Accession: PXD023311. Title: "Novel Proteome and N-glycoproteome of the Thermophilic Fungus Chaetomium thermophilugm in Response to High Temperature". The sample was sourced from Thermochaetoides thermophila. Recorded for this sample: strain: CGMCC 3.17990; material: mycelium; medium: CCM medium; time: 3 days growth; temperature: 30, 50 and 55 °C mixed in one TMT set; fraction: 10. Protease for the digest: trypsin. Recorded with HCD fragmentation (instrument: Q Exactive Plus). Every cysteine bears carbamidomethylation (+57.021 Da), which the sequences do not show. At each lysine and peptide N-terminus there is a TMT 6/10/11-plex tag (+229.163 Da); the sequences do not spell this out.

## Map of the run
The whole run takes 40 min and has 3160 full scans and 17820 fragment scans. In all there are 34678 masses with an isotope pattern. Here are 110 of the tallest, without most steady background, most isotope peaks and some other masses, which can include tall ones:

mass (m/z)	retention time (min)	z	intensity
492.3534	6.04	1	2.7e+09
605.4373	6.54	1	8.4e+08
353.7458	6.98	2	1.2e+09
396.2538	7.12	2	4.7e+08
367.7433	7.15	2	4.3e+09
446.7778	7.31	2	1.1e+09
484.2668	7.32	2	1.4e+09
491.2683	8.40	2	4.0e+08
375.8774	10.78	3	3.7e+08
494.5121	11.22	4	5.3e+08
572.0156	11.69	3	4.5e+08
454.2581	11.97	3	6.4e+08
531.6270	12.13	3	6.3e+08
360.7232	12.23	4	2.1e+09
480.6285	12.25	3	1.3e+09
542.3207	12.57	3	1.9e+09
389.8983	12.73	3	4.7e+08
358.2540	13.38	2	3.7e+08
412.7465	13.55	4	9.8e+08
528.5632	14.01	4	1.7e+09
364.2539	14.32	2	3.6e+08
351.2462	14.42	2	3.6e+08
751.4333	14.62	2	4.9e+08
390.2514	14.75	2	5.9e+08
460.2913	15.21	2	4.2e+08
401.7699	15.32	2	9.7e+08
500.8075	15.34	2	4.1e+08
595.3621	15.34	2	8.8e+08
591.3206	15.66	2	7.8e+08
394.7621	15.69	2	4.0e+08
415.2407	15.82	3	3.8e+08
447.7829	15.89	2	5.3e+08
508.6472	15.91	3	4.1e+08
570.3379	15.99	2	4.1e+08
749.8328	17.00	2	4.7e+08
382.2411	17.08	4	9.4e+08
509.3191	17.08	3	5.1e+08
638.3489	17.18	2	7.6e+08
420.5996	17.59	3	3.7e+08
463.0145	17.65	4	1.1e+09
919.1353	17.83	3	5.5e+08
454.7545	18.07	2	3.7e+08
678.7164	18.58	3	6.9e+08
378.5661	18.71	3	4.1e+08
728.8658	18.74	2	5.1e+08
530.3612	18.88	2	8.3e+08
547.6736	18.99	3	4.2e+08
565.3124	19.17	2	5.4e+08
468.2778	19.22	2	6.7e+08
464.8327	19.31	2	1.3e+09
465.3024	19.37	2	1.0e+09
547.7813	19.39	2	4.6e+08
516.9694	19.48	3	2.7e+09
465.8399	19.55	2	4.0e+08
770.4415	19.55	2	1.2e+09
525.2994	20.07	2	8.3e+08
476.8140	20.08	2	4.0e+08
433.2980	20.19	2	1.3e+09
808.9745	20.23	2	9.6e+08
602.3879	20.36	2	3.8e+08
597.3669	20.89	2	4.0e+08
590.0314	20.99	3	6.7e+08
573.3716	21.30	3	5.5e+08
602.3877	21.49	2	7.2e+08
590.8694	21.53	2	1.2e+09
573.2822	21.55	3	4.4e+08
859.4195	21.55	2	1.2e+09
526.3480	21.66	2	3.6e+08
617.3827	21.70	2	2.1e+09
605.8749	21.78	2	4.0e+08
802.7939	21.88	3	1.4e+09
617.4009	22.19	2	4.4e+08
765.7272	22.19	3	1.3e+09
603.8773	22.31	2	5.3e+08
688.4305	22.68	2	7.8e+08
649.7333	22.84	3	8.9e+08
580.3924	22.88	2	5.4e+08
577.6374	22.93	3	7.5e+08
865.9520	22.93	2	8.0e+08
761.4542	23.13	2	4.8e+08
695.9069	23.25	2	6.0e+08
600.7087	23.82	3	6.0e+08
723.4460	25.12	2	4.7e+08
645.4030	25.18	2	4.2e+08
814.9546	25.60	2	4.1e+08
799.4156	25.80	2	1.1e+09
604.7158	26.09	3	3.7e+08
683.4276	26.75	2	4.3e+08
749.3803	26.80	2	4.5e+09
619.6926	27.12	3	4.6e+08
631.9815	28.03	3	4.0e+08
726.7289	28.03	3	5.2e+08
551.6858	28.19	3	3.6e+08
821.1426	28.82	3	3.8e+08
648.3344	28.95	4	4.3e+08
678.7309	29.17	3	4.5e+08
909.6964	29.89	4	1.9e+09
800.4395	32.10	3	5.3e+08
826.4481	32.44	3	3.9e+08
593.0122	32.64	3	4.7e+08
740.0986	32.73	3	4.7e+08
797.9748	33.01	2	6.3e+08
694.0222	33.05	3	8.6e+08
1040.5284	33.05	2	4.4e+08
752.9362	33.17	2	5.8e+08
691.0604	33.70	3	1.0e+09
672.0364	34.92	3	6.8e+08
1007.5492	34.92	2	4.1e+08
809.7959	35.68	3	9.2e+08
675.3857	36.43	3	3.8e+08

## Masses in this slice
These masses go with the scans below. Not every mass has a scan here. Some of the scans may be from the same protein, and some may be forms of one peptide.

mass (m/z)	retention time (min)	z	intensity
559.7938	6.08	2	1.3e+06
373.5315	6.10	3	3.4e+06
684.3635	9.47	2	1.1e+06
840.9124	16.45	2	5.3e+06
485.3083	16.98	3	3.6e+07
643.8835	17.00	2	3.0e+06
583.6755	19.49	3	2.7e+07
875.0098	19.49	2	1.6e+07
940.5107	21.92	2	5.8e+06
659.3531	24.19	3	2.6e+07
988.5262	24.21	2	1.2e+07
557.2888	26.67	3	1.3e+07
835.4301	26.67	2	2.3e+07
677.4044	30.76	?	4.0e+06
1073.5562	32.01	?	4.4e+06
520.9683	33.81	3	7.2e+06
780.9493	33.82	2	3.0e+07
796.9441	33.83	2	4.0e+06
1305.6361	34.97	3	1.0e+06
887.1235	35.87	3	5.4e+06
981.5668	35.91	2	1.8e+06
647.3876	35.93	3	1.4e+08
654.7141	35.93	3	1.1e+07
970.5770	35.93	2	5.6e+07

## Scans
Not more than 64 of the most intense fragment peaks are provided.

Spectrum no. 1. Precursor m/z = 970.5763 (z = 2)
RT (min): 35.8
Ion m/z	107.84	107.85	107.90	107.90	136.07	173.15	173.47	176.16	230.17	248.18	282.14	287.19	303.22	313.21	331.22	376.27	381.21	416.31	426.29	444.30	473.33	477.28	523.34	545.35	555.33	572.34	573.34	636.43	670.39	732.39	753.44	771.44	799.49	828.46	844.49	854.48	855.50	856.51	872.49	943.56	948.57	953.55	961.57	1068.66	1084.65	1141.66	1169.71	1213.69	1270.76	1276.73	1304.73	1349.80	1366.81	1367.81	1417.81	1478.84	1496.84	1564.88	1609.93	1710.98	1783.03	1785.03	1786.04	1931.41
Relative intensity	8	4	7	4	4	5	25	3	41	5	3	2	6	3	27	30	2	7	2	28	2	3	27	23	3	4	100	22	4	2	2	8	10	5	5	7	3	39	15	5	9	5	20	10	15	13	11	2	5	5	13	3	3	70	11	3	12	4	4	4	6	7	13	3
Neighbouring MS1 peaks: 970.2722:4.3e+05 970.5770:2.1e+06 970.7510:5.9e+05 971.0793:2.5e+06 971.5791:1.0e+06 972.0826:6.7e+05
Assigned peaks:
573.34 → b3
1367.81 → y10
230.17 → tag ion
856.51 → y5
376.27 → y1
444.30 → b2
331.22 → b1
523.34 → y2
545.35 → a3
636.43 → y3
961.57 → p-H2O²⁺
1084.65 → b8
872.49 → b6
1304.73 → b10
1141.66 → b9
1496.84 → y11
1417.81 → b11
1169.71 → y8
799.49 → y4
1068.66 → y7
771.44 → b5
854.48 → b6-H2O
416.31 → a2
303.22 → a1
1270.76 → y9
844.49 → a6
953.55 → b7-H2O
1276.73 → a10
1609.93 → y12
1564.88 → b12
670.39 → b4
136.07 → immonium Y
1349.80 → y10-H2O
1478.84 → y11-H2O
555.33 → b3-H2O
426.29 → b2-H2O
753.44 → b5-H2O
Interpretation: TLEPTTVLGYLFK
How sure: confident, 99%

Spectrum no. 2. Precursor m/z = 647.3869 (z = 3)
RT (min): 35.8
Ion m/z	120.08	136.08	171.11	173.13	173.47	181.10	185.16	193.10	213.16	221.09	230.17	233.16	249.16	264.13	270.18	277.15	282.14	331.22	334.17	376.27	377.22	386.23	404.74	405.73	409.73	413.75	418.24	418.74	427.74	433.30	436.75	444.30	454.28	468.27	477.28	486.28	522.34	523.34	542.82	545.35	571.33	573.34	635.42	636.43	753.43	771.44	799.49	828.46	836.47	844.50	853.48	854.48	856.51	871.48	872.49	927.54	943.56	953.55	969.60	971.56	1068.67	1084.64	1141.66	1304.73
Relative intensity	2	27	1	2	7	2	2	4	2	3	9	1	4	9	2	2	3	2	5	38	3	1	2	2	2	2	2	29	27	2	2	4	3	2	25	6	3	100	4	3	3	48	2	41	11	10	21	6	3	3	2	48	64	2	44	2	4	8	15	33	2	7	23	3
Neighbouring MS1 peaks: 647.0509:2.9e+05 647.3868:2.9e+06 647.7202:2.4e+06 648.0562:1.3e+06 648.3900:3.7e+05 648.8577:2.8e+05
Same neutral mass as scan 1, in a different charge state and at about the same time. Shared peaks include that scan's b9, b10, y1, y2, y3, y4, y5 and y7.
Assigned peaks:
523.34 → y2
856.51 → y5
854.48 → b6-H2O
573.34 → b3
872.49 → b6
636.43 → y3
376.27 → y1
971.56 → b7
136.08 → immonium Y
1141.66 → b9
799.49 → y4
969.60 → y6
753.43 → b5-H2O
771.44 → b5
230.17 → tag ion
953.55 → b7-H2O
1084.64 → b8
334.17 → int LGY
249.16 → int YL-CO
444.30 → b2
943.56 → a7
193.10 → int GY-CO
844.50 → a6
1304.73 → b10
221.09 → int GY
545.35 → a3
270.18 → int VLG
120.08 → immonium F
277.15 → int YL
331.22 → b1
213.16 → int VL
185.16 → int VL-CO
1068.67 → y7
171.11 → int LG
Interpretation: TLEPTTVLGYLFK
How sure: confident, 99%

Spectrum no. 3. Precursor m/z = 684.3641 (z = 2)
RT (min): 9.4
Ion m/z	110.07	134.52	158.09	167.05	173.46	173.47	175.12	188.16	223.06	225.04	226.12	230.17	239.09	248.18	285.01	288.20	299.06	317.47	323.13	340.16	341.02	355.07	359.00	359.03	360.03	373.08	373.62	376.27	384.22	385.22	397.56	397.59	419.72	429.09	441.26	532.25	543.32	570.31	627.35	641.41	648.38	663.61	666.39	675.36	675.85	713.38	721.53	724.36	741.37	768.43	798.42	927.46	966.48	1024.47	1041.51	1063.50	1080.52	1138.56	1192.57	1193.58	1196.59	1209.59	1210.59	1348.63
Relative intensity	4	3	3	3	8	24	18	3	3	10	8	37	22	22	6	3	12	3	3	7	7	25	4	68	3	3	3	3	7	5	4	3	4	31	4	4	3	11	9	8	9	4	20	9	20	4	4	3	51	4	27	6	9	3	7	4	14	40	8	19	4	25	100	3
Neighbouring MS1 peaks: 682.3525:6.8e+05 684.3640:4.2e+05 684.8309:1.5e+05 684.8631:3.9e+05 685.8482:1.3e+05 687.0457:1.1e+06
Assigned peaks:
741.37 → b5
230.17 → tag ion
798.42 → y7
675.85 → p-NH3²⁺
175.12 → y1
1080.52 → b8
570.31 → b3
966.48 → b7
675.36 → p-H2O²⁺
627.35 → y5
340.16 → int NPQ
1041.51 → y9
927.46 → y8
385.22 → y3-NH3
441.26 → b2
713.38 → a5
1063.50 → b8-NH3
158.09 → y1-NH3
1024.47 → y9-NH3
288.20 → y2
Interpretation: PNEGNPQNIR
How sure: confident, 99%

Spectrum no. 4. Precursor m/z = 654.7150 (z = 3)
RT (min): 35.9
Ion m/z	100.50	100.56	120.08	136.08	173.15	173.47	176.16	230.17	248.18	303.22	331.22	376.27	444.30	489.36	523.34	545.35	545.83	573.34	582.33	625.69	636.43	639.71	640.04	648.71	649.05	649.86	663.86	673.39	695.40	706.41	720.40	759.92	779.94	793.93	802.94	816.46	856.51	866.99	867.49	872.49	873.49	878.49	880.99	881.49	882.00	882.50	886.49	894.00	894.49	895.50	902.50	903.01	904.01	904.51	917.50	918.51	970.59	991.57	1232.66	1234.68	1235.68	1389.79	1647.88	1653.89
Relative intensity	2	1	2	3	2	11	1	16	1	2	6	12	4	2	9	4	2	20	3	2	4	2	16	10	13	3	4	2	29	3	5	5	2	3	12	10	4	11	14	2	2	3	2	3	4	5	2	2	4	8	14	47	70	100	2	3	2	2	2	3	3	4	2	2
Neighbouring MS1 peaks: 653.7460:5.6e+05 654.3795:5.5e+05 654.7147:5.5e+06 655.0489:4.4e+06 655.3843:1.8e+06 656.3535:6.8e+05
Assigned peaks: nothing assigned
Interpretation: no confident match

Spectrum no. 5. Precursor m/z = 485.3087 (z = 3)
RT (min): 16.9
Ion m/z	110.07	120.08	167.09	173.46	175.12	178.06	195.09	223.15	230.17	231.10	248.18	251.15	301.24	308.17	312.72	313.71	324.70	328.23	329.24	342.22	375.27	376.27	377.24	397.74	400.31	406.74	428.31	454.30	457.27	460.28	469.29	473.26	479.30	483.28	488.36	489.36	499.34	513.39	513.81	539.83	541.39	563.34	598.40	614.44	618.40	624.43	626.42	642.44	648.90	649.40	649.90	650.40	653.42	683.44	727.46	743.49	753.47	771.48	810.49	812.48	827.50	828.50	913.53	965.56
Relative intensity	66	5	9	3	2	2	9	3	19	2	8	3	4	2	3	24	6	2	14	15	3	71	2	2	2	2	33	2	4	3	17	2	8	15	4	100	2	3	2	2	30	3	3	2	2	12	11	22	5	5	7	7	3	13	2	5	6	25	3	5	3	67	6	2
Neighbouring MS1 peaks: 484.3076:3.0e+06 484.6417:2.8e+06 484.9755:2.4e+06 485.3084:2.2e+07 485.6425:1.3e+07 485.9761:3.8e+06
Assigned peaks:
489.36 → y2
376.27 → y1
828.50 → b6
110.07 → immonium H
428.31 → b2
541.39 → b3
771.48 → b5
313.71 → y3²⁺
642.44 → b4
230.17 → tag ion
483.28 → b7²⁺
342.22 → y4²⁺
329.24 → b1
683.44 → y4
624.43 → b4-H2O
626.42 → y3
167.09 → int GH-CO
195.09 → int GH
479.30 → p-H2O³⁺
913.53 → y6
753.47 → b5-H2O
812.48 → y5
743.49 → a5
301.24 → a1
457.27 → y6²⁺
251.15 → int HL
810.49 → b6-H2O
563.34 → y8²⁺
223.15 → int HL-CO
513.39 → a3
406.74 → y5²⁺
539.83 → b8²⁺
397.74 → y5-H2O²⁺
400.31 → a2
965.56 → b7
614.44 → a4
308.17 → int GHL
513.81 → y7²⁺
727.46 → p²⁺
231.10 → int TE
Interpretation: VVITEGHLK
How sure: confident, 99%

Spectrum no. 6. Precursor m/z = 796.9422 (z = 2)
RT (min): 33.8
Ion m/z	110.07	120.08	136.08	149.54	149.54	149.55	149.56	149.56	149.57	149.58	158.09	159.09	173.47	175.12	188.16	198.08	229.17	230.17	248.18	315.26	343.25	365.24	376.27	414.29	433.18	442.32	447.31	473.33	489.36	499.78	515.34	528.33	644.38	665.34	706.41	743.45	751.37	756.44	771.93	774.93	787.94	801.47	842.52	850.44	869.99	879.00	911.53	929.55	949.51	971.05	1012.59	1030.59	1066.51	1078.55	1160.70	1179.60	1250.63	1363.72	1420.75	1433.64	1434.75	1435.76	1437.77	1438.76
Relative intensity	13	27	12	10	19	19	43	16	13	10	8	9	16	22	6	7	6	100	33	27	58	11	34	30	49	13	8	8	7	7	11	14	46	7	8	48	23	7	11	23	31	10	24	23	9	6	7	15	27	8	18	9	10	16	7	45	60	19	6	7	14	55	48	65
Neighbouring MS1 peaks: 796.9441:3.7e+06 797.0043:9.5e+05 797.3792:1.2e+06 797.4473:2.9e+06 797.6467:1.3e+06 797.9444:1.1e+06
Assigned peaks:
230.17 → tag ion
1250.63 → y11
343.25 → b1
433.18 → y3-NH3
743.45 → b5
644.38 → b4
1179.60 → y10
787.94 → p-H2O²⁺
414.29 → b2
315.26 → a1
949.51 → y8
842.52 → b6
751.37 → y6
850.44 → y7
175.12 → y1
1012.59 → b8-H2O
1078.55 → y9
929.55 → b7
515.34 → b3
159.09 → immonium W
1030.59 → b8
158.09 → y1-NH3
911.53 → b7-H2O
Interpretation: LATEVVSTLW[Dioxidation]GR
How sure: fairly confident, 85%
Other candidates: another sequence or form [doubtful, 15%]

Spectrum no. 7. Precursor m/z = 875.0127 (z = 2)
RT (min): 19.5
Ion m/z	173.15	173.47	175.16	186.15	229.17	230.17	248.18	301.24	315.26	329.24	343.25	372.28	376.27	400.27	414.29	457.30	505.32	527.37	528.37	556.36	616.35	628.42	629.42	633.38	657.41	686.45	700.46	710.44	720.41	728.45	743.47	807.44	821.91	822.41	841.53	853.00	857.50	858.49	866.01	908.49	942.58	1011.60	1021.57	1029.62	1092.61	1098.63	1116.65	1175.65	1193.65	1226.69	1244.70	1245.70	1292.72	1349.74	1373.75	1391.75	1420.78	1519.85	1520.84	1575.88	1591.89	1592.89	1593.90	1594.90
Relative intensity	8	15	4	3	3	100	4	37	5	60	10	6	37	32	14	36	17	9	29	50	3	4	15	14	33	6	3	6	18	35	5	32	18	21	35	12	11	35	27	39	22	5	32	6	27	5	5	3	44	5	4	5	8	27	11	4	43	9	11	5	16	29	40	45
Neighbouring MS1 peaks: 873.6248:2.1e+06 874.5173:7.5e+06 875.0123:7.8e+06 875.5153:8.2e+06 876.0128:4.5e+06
Assigned peaks:
230.17 → tag ion
329.24 → b1
556.36 → b4
1193.65 → y9
1420.78 → y12
908.49 → y6
301.24 → a1
376.27 → y1
457.30 → b3
728.45 → b6
841.53 → b7
657.41 → b5
807.44 → y5
1021.57 → y7
400.27 → b2
528.37 → a4
1349.74 → y11
866.01 → p-H2O²⁺
1092.61 → y8
942.58 → b8
720.41 → y4
505.32 → y2
633.38 → y3
1373.75 → b12
1292.72 → y10
1029.62 → b9
710.44 → b6-H2O
372.28 → a2
1245.70 → b11+i
1226.69 → b11-H2O
1011.60 → b9-H2O
1116.65 → b10
1098.63 → b10-H2O
1244.70 → b11
700.46 → a6
1175.65 → y9-H2O
616.35 → y3-NH3
Interpretation: VAGVTALTSSQEK
How sure: confident, 99%

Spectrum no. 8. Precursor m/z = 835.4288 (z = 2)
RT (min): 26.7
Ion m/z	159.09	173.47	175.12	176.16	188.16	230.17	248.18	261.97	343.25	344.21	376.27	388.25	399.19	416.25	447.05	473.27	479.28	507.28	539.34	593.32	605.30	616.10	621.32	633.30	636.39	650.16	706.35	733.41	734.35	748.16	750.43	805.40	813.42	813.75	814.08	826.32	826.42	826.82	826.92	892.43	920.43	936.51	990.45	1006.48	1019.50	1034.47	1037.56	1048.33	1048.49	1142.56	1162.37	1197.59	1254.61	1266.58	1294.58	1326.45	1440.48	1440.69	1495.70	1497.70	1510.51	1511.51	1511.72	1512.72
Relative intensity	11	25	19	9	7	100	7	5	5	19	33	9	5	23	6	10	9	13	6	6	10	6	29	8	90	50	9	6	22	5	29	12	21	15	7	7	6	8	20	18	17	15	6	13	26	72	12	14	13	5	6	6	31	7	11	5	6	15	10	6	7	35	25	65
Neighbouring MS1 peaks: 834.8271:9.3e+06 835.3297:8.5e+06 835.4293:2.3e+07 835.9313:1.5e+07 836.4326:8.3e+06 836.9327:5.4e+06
Assigned peaks:
230.17 → tag ion
636.39 → y3
1034.47 → b6
376.27 → y1
1254.61 → y8
750.43 → y4
416.25 → b1
734.35 → b4
826.92 → p-NH3²⁺
892.43 → a5
920.43 → b5
936.51 → y5
1006.48 → a6
1037.56 → y6
159.09 → immonium W
1294.58 → b8
605.30 → a3
473.27 → b2
388.25 → a1
706.35 → a4
633.30 → b3
1266.58 → a8
1197.59 → y7
539.34 → y2
826.42 → p-H2O²⁺
733.41 → y4-NH3
Interpretation: WGCTWNPYK
How sure: confident, 99%

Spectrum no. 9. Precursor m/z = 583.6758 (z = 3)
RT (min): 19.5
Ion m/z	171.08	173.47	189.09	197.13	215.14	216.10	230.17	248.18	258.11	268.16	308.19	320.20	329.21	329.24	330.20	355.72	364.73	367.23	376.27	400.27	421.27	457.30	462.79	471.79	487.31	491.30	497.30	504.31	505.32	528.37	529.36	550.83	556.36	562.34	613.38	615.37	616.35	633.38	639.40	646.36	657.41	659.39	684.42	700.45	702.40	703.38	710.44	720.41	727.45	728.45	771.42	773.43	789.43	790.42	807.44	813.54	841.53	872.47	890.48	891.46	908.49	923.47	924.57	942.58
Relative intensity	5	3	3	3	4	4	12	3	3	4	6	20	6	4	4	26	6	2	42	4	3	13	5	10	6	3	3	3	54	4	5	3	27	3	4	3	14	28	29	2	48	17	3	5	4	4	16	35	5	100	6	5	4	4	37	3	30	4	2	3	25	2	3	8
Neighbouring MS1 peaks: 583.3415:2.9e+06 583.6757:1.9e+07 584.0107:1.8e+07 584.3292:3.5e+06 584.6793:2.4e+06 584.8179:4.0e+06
Same neutral mass as scan 7, at another charge and at about the same time. The peaks in common include scan 7's b7, b8, y1, y2, y3, y4, y5 and y6.
Assigned peaks:
728.45 → b6
505.32 → y2
657.41 → b5
376.27 → y1
807.44 → y5
720.41 → y4
841.53 → b7
639.40 → b5-H2O
633.38 → y3
556.36 → b4
908.49 → y6
710.44 → b6-H2O
616.35 → y3-NH3
457.30 → b3
230.17 → tag ion
942.58 → b8
487.31 → y2-H2O
308.19 → y3-H2O²⁺
700.45 → a6
171.08 → int TS-H2O
329.24 → b1
528.37 → a4
400.27 → b2
216.10 → int SQ
215.14 → int LT
702.40 → y4-H2O
789.43 → y5-H2O
703.38 → y4-NH3
790.42 → y5-NH3
197.13 → int LT-H2O
924.57 → b8-H2O
615.37 → y3-H2O
891.46 → y6-NH3
258.11 → int QE
189.09 → int TS
813.54 → a7
890.48 → y6-H2O
Interpretation: VAGVTALTSSQEK
How sure: confident, 99%

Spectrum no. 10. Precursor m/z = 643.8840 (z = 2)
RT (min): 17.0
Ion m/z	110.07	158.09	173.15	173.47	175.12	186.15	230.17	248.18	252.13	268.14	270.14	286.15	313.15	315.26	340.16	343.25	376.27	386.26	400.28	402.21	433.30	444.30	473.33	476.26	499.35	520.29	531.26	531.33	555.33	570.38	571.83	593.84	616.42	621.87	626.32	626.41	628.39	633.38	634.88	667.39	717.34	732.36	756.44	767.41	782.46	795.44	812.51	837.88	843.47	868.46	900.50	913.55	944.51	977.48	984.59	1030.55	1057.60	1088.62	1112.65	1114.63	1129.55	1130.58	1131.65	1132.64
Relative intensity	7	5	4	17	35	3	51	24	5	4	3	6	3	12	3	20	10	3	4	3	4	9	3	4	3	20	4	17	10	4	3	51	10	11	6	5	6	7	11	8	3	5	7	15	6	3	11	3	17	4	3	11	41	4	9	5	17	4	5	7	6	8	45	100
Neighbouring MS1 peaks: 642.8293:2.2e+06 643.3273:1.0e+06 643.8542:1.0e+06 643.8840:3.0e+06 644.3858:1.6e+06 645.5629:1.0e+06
Assigned peaks:
230.17 → tag ion
944.51 → y9
175.12 → y1
343.25 → b1
843.47 → y8
531.33 → b3
315.26 → a1
812.51 → b6
634.88 → p-H2O²⁺
913.55 → b7
444.30 → b2
984.59 → b8
756.44 → y7
626.32 → y6-NH3
286.15 → y2-NH3
1112.65 → b9
626.41 → b4-H2O
158.09 → y1-NH3
252.13 → int PAT-H2O
270.14 → int PAT
Interpretation: LTSLPATAQR
How sure: confident, 99%

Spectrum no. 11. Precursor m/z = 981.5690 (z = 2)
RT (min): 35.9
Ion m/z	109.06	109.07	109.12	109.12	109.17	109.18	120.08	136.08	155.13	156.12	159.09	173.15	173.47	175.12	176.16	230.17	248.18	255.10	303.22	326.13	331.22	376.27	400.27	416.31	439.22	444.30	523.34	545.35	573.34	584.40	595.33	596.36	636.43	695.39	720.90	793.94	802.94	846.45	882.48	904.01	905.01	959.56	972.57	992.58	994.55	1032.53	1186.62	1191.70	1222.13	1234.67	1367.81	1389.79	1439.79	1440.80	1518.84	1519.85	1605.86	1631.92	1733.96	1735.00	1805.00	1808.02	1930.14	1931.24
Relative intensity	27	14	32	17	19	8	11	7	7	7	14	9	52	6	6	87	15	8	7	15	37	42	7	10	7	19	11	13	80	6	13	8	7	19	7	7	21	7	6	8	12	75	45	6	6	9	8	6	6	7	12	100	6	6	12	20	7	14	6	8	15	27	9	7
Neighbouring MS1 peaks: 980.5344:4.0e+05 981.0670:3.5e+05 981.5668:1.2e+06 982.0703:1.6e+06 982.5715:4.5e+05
Assigned peaks: nothing assigned
Interpretation: none found

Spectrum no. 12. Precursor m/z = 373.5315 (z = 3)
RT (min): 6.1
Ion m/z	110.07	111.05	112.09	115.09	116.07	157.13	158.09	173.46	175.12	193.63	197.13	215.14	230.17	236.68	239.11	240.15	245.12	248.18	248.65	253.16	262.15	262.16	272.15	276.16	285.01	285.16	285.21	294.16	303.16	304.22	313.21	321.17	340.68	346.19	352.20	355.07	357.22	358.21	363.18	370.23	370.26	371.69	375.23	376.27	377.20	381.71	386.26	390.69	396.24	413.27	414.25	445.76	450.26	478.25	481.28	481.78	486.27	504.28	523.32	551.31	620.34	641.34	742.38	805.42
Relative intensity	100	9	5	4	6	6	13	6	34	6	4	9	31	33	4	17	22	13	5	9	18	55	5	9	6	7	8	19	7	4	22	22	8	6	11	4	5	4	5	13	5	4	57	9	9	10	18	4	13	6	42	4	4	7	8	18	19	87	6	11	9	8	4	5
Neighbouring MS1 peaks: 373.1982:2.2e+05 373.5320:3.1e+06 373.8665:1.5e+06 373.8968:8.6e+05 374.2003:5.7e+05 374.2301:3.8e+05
Assigned peaks:
110.07 → immonium H
504.28 → y4
375.23 → y3
414.25 → b2-CH4SO
175.12 → y1
230.17 → tag ion
245.12 → y2-NH3
321.17 → y5²⁺
486.27 → y4-H2O
262.15 → y2
158.09 → y1-NH3
551.31 → b3-CH4SO
352.20 → p-CH4SO³⁺
377.20 → b1
641.34 → y5
478.25 → b2
357.22 → y3-H2O
112.09 → immonium R-NH3
363.18 → y6-NH3²⁺
371.69 → y6²⁺
239.11 → int TH
450.26 → a2
742.38 → y6
358.21 → y3-NH3
Interpretation: M[Oxidation]THELSR
How sure: confident, 99%

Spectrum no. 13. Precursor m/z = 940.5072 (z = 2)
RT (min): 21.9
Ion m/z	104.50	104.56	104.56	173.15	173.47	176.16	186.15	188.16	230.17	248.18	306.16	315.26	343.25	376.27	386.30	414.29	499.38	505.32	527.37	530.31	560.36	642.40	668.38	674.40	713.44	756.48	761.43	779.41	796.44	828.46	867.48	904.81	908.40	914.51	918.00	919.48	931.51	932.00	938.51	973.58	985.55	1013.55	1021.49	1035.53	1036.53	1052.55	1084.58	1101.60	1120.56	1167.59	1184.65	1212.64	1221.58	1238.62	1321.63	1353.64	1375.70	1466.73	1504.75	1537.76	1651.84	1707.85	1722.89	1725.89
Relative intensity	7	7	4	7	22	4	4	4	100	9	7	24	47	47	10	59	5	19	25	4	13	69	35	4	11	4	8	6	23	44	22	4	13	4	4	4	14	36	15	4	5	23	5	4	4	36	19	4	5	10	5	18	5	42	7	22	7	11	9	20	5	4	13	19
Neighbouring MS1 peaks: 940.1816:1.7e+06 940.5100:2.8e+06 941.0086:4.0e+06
Assigned peaks:
230.17 → tag ion
642.40 → b4
414.29 → b2
376.27 → y1
343.25 → b1
828.46 → b6
1238.62 → y9
1052.55 → y7
932.00 → p-NH3²⁺
668.38 → y3
527.37 → b3
315.26 → a1
796.44 → y4
1013.55 → b8
867.48 → y5
1353.64 → y10
1537.76 → y12
505.32 → y2
1084.58 → b9
1212.64 → b10
938.51 → y6
931.51 → p-H2O²⁺
1466.73 → y11
713.44 → b5
386.30 → a2
1167.59 → y8
1504.75 → b12
1375.70 → b11
779.41 → y4-NH3
1221.58 → y9-NH3
985.55 → a8
1184.65 → a10
499.38 → a3
1036.53 → y7-NH3+i
1035.53 → y7-NH3
Interpretation: LAIDADNAAQYEK
How sure: confident, 99%

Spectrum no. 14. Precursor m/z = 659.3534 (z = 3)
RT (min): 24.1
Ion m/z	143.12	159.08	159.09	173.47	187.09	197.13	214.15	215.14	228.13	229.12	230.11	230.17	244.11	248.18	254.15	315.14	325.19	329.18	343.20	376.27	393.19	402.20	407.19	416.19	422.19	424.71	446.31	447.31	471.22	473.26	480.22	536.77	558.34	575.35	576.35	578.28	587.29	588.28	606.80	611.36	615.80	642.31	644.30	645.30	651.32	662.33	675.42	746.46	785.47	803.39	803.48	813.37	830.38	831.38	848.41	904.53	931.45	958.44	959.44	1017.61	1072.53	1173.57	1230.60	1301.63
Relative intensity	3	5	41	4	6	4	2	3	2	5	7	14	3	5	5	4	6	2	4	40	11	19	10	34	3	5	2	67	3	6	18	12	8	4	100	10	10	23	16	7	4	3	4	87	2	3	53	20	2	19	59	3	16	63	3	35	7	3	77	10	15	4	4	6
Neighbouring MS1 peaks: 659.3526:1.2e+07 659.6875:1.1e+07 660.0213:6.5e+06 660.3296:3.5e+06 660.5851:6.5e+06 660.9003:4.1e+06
Assigned peaks:
576.35 → y3
645.30 → b5
959.44 → b7
447.31 → y2
831.38 → b6
803.48 → y6
675.42 → y4
159.09 → immonium W
376.27 → y1
904.53 → y7
588.28 → b4
746.46 → y5
803.39 → a6
1072.53 → b8
230.17 → tag ion
1017.61 → y8
558.34 → y3-H2O
230.11 → int TGA
931.45 → a7
473.26 → b3
1301.63 → b11
325.19 → int QLT-H2O
159.08 → int TG
229.12 → int VE
315.14 → int WQ
1173.57 → b9
1230.60 → b10
343.20 → int QLT
197.13 → int LT-H2O
813.37 → b6-H2O
215.14 → int LT
244.11 → int GW
228.13 → int GAV
785.47 → y6-H2O
329.18 → int TGAV
Interpretation: GGEDGWQLTGAVEAK
How sure: confident, 99%

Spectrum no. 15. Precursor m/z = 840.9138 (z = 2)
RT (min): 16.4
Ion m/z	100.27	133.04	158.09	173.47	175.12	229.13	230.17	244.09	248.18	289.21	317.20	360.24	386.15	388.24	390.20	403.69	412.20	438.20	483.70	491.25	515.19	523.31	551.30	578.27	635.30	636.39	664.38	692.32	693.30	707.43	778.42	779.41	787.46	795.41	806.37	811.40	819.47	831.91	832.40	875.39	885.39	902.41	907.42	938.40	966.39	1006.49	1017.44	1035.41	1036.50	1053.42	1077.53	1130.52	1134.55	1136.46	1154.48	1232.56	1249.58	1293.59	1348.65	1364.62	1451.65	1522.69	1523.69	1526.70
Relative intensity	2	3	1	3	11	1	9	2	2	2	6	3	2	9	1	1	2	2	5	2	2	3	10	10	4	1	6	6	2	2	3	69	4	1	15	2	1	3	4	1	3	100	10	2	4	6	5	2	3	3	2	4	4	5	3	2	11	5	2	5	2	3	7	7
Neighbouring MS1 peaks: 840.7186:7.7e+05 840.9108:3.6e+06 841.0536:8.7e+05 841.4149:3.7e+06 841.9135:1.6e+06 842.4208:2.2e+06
Assigned peaks:
902.41 → y8
779.41 → b5
175.12 → y1
551.30 → b3
230.17 → tag ion
388.24 → b2
664.38 → b4
317.20 → b1
1293.59 → b9
1017.44 → y9
1364.62 → b10
832.40 → p-NH3²⁺
1130.52 → y10
523.31 → a3
885.39 → y8-NH3
133.04 → immonium C(cam)
360.24 → a2
831.91 → p-H2O²⁺
289.21 → a1
515.19 → int PCQE
386.15 → int PCQ
636.39 → a4
158.09 → y1-NH3
229.13 → y2-NH3
Interpretation: SAYLDPCQEAAAR
How sure: confident, 99%

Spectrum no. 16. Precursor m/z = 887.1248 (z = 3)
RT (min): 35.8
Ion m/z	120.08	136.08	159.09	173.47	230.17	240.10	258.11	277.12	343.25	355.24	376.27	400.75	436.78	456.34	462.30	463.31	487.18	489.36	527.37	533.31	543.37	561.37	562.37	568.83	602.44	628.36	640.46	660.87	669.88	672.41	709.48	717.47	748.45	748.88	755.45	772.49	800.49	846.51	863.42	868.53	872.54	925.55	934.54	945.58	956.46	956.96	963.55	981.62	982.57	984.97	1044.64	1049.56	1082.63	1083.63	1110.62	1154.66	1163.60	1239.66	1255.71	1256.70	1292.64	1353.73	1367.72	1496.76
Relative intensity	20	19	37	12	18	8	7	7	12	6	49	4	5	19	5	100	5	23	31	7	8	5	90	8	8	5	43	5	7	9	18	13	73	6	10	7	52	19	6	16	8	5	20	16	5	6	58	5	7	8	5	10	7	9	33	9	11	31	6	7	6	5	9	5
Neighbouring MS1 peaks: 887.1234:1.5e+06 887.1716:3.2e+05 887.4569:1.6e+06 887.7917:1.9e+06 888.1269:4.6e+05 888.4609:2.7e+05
Assigned peaks:
463.31 → y2
562.37 → y3
748.45 → y4
963.55 → b6
800.49 → b5
376.27 → y1
640.46 → b4
159.09 → immonium W
1110.62 → b7
1239.66 → b8
527.37 → b3
120.08 → immonium F
934.54 → y5
456.34 → b2
136.08 → immonium Y
230.17 → tag ion
343.25 → b1
1163.60 → y7
1049.56 → y6
1367.72 → b9
1083.63 → a7+i
240.10 → int EQ-H2O
277.12 → int FE
772.49 → a5
258.11 → int EQ
1082.63 → a7
1292.64 → y8
487.18 → int QEND
1496.76 → b10
Interpretation: LIAICYFEQENDWWVSK
How sure: confident, 99%

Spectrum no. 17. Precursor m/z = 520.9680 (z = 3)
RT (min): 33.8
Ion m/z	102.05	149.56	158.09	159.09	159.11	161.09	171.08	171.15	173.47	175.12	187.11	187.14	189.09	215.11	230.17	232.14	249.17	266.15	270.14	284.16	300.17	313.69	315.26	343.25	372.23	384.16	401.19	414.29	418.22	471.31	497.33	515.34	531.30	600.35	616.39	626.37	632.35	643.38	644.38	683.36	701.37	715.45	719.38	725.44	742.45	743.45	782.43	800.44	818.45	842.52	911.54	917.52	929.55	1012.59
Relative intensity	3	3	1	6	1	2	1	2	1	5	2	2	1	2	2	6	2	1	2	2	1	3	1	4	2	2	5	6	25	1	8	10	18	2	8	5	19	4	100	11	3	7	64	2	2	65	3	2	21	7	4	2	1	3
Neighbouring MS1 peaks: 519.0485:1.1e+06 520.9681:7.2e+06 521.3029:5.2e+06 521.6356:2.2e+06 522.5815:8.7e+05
Relative to scan 6, this peptide measures about 31.99 Da lighter. Recurring here: scan 6's b1, b2, b3, b4, b5, b6, b7 and y1. Moved by the same mass: that scan's y6 to 719.38, y7 to 818.45, y8 to 917.52.
Assigned peaks:
644.38 → b4
743.45 → b5
719.38 → y6
418.22 → y3
818.45 → y7
632.35 → y5
531.30 → y4
515.34 → b3
616.39 → a4
497.33 → b3-H2O
715.45 → a5
842.52 → b6
232.14 → y2
414.29 → b2
159.09 → immonium W
175.12 → y1
626.37 → b4-H2O
401.19 → y3-NH3
343.25 → b1
911.54 → b7-H2O
701.37 → y6-H2O
102.05 → immonium E
1012.59 → b8-H2O
917.52 → y8
800.44 → y7-H2O
725.44 → b5-H2O
230.17 → tag ion
161.09 → int ST-CO
187.11 → int VS
215.11 → y2-NH3
189.09 → int ST
158.09 → y1-NH3
929.55 → b7
300.17 → int LW
171.08 → int ST-H2O
266.15 → y4²⁺
315.26 → a1
159.11 → int VS-CO
Interpretation: LATEVVSTLWGR
How sure: confident, 99%

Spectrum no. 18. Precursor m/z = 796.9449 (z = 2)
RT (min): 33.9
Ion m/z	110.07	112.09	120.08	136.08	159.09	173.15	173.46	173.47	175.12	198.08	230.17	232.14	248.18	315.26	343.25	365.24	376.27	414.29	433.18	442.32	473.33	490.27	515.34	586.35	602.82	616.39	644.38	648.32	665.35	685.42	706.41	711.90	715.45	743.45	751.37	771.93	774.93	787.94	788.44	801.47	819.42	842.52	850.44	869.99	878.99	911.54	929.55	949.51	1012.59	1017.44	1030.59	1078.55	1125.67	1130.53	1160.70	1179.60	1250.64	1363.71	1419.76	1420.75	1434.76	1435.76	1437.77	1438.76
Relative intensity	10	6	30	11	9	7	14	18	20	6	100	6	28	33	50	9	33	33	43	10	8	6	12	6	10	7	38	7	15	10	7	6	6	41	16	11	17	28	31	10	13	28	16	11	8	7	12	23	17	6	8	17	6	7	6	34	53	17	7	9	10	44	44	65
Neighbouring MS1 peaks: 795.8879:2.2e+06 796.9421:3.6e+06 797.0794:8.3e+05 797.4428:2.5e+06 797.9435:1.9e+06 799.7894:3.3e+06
The same precursor as scan 6 and at about the same time. The peaks in common include scan 6's b8, y1, y6, y7, y8, y9, y10 and y11.
Assigned peaks:
230.17 → tag ion
1250.64 → y11
343.25 → b1
433.18 → y3-NH3
743.45 → b5
644.38 → b4
1179.60 → y10
315.26 → a1
414.29 → b2
788.44 → p-NH3²⁺
842.52 → b6
787.94 → p-H2O²⁺
949.51 → y8
175.12 → y1
1012.59 → b8-H2O
1078.55 → y9
751.37 → y6
850.44 → y7
515.34 → b3
929.55 → b7
159.09 → immonium W
1030.59 → b8
911.54 → b7-H2O
616.39 → a4
715.45 → a5
232.14 → y2
112.09 → immonium R-NH3
1125.67 → b9-H2O
Interpretation: LATEVVSTLW[Dioxidation]GR
How sure: fairly confident, 90%

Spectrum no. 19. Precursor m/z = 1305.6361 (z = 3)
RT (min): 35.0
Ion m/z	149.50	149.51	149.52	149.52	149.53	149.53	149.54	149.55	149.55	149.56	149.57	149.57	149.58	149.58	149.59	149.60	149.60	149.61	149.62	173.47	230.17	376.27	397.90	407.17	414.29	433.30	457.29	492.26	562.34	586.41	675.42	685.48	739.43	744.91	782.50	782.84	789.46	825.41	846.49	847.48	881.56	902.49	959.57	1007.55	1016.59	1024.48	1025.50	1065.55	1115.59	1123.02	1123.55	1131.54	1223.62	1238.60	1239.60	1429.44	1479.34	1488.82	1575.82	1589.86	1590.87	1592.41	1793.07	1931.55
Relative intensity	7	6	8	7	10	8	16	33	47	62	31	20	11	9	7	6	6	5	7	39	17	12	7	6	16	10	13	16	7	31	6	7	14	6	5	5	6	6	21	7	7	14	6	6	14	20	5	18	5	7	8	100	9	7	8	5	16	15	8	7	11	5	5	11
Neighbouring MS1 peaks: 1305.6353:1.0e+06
Assigned peaks:
846.49 → y6
1065.55 → b8
230.17 → tag ion
1488.82 → y12
902.49 → b7
739.43 → b6
1016.59 → y8
457.29 → b2
376.27 → y1
1590.87 → y13+i
433.30 → y2
1223.62 → b10
562.34 → y3
1589.86 → y13
407.17 → int CFV
959.57 → y7
789.46 → y5
744.91 → y12²⁺
675.42 → y4
Interpretation: LNPGGAYYGTGYCDAQCFVTPFIN[Deamidated]GIGNIEGK selected as M+2
How sure: fairly confident, 90%

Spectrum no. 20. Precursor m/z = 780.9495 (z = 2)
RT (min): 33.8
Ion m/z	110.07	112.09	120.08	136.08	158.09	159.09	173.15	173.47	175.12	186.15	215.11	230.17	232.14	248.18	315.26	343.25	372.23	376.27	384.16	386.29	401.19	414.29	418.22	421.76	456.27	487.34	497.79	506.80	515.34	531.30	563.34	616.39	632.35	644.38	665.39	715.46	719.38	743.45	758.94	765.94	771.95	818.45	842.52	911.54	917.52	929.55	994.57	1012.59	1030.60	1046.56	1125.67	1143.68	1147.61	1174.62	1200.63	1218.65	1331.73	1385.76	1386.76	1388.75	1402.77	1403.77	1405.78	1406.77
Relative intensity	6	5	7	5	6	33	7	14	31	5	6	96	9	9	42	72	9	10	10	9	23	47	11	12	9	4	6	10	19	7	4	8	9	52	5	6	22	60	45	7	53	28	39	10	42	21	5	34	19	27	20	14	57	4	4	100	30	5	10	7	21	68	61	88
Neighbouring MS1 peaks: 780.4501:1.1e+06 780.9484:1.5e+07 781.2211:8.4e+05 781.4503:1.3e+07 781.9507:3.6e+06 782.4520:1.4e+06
Same neutral mass as scan 17, in a different charge state and at about the same time. Shared peaks include scan 17's y1, y2, y3, y4, y5, y6, y7 and y8.
Assigned peaks:
1218.65 → y11
230.17 → tag ion
343.25 → b1
743.45 → b5
1147.61 → y10
771.95 → p-H2O²⁺
644.38 → b4
414.29 → b2
315.26 → a1
917.52 → y8
842.52 → b6
1012.59 → b8-H2O
159.09 → immonium W
175.12 → y1
818.45 → y7
1046.56 → y9
401.19 → y3-NH3
719.38 → y6
929.55 → b7
1125.67 → b9-H2O
515.34 → b3
1030.60 → b8
1143.68 → b9
418.22 → y3
911.54 → b7-H2O
232.14 → y2
632.35 → y5
386.29 → a2
616.39 → a4
531.30 → y4
215.11 → y2-NH3
158.09 → y1-NH3
715.46 → a5
112.09 → immonium R-NH3
1200.63 → y11-H2O
487.34 → a3
Interpretation: LATEVVSTLWGR
How sure: confident, 99%

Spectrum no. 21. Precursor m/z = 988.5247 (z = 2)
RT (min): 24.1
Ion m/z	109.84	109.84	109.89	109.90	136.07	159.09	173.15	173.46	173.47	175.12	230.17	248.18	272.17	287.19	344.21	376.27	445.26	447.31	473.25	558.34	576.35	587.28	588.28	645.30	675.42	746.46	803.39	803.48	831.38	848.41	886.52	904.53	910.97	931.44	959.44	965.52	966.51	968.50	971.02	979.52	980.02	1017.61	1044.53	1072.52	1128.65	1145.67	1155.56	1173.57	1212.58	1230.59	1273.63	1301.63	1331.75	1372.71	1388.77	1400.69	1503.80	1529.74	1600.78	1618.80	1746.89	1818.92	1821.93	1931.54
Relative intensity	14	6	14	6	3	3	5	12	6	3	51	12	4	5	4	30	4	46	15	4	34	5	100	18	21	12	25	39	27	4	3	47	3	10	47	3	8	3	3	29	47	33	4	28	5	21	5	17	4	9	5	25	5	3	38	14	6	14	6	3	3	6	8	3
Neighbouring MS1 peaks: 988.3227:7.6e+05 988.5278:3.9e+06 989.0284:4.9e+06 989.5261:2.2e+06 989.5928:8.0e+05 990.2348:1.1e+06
Same neutral mass as scan 14, in a different charge state and at about the same time. The peaks in common include that scan's y1, y2, y3, y4, y5, y6, y7 and y8.
Assigned peaks:
588.28 → b4
230.17 → tag ion
959.44 → b7
904.53 → y7
980.02 → p-NH3²⁺
447.31 → y2
803.48 → y6
1388.77 → y11
576.35 → y3
1017.61 → y8
376.27 → y1
979.52 → p-H2O²⁺
1072.52 → b8
831.38 → b6
1301.63 → b11
803.39 → a6
1145.67 → y9
675.42 → y4
645.30 → b5
1173.57 → b9
473.25 → b3
1529.74 → b13
1400.69 → b12
746.46 → y5
931.44 → a7
1230.59 → b10
1600.78 → b14
1503.80 → y12
1128.65 → y9-NH3
287.19 → b1
1155.56 → b9-H2O
1273.63 → a11
1331.75 → y10
445.26 → a3
1044.53 → a8
1212.58 → b10-H2O
558.34 → y3-H2O
344.21 → b2
159.09 → immonium W
886.52 → y7-H2O
1372.71 → a12
Interpretation: GGEDGWQLTGAVEAK
How sure: confident, 99%

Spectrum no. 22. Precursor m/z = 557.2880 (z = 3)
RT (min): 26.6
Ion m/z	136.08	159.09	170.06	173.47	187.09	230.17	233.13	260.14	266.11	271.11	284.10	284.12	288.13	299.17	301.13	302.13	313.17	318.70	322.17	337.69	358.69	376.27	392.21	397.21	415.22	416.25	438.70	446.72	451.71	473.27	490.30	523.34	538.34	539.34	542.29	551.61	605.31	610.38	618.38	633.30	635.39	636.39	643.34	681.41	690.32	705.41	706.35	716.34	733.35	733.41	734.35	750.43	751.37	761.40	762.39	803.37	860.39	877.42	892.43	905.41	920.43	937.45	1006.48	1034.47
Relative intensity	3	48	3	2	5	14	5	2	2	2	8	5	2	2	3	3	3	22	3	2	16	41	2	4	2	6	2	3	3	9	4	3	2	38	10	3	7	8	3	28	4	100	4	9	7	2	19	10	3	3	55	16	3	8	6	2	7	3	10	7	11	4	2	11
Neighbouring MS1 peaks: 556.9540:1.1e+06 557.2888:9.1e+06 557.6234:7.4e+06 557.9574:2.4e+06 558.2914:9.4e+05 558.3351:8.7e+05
Same neutral mass as scan 8, at another charge and at about the same time. Shared peaks include that scan's b3, b4, b5, b6, y1, y2, y3 and y4.
Assigned peaks:
636.39 → y3
734.35 → b4
159.09 → immonium W
376.27 → y1
539.34 → y2
633.30 → b3
318.70 → y3²⁺
706.35 → a4
750.43 → y4
230.17 → tag ion
1034.47 → b6
920.43 → b5
716.34 → b4-H2O
892.43 → a5
473.27 → b2
605.31 → a3
416.25 → b1
301.13 → int WN
551.61 → p-NH3³⁺
136.08 → immonium Y
618.38 → y3-H2O
733.41 → y4-NH3
1006.48 → a6
260.14 → int TW-CO
288.13 → int TW
Interpretation: WGCTWNPYK
How sure: confident, 99%

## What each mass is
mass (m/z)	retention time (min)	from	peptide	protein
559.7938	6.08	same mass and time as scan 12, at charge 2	M[Oxidation]THELSR	arginine--tRNA ligase (G0S8Q1)
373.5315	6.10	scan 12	M[Oxidation]THELSR	arginine--tRNA ligase (G0S8Q1)
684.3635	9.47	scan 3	PNEGNPQNIR	Glucanase (G0S9G3)
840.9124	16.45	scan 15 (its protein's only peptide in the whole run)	SAYLDPCQEAAAR	Cytochrome c oxidase-like protein (G0RXS1) (rests on one peptide)
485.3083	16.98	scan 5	VVITEGHLK	KOW domain-containing protein (G0S1H9)
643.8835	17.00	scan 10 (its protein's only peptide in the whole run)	LTSLPATAQR	64 kDa mitochondrial NADH dehydrogenase-like protein (G0S494) (rests on one peptide)
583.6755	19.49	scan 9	VAGVTALTSSQEK	KOW domain-containing protein (G0S1H9)
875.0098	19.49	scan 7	VAGVTALTSSQEK	KOW domain-containing protein (G0S1H9)
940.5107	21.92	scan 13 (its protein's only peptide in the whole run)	LAIDADNAAQYEK	vesicle-fusing ATPase (G0S2U5) (rests on one peptide)
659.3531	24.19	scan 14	GGEDGWQLTGAVEAK	Actin-related protein 2/3 complex subunit (G0SBL8)
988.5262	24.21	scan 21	GGEDGWQLTGAVEAK	Actin-related protein 2/3 complex subunit (G0SBL8)
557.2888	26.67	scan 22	WGCTWNPYK	Glucanase (G0S9G3)
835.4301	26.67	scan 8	WGCTWNPYK	Glucanase (G0S9G3)
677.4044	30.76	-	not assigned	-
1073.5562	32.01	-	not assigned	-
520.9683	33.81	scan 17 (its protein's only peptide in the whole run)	LATEVVSTLWGR	Phosphoribosylaminoimidazole carboxylase (G0SBU5) (rests on one peptide)
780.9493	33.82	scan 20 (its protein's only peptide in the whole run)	LATEVVSTLWGR	Phosphoribosylaminoimidazole carboxylase (G0SBU5) (rests on one peptide)
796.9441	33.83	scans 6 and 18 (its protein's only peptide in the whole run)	LATEVVSTLW[Dioxidation]GR	Phosphoribosylaminoimidazole carboxylase (G0SBU5) (rests on one peptide)
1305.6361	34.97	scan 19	LNPGGAYYGTGYCDAQCFVTPFIN[Deamidated]GIGNIEGK selected as M+2	Glucanase (G0S9G3)
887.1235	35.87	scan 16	LIAICYFEQENDWWVSK	Actin-related protein 2/3 complex subunit (G0SBL8)
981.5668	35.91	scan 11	not assigned	-
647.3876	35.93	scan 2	TLEPTTVLGYLFK	arginine--tRNA ligase (G0S8Q1)
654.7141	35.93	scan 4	not assigned	-
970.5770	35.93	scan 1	TLEPTTVLGYLFK	arginine--tRNA ligase (G0S8Q1)

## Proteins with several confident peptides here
- Scans 1, 2 and 12: 2 peptides of arginine--tRNA ligase (CTHT_0039930, G0S8Q1, Chaetomium thermophilum). These scans cover residues 576-595 of its 639 residues.
- Scans 3, 8, 19 and 22: 3 peptides of Glucanase (CTHT_0045780, G0S9G3, Chaetomium thermophilum). These scans cover residues 174-205, 251-259 and 382-391 of its 425 residues.
- Scans 5, 7 and 9: 2 peptides of KOW domain-containing protein (CTHT_0013660, G0S1H9, Chaetomium thermophilum). These scans cover residues 121-129 and 366-378 of its 413 residues.
- Scans 14, 16 and 21: 2 peptides of Actin-related protein 2/3 complex subunit (CTHT_0054040, G0SBL8, Chaetomium thermophilum). These scans cover residues 114-130 and 272-286 of its 357 residues.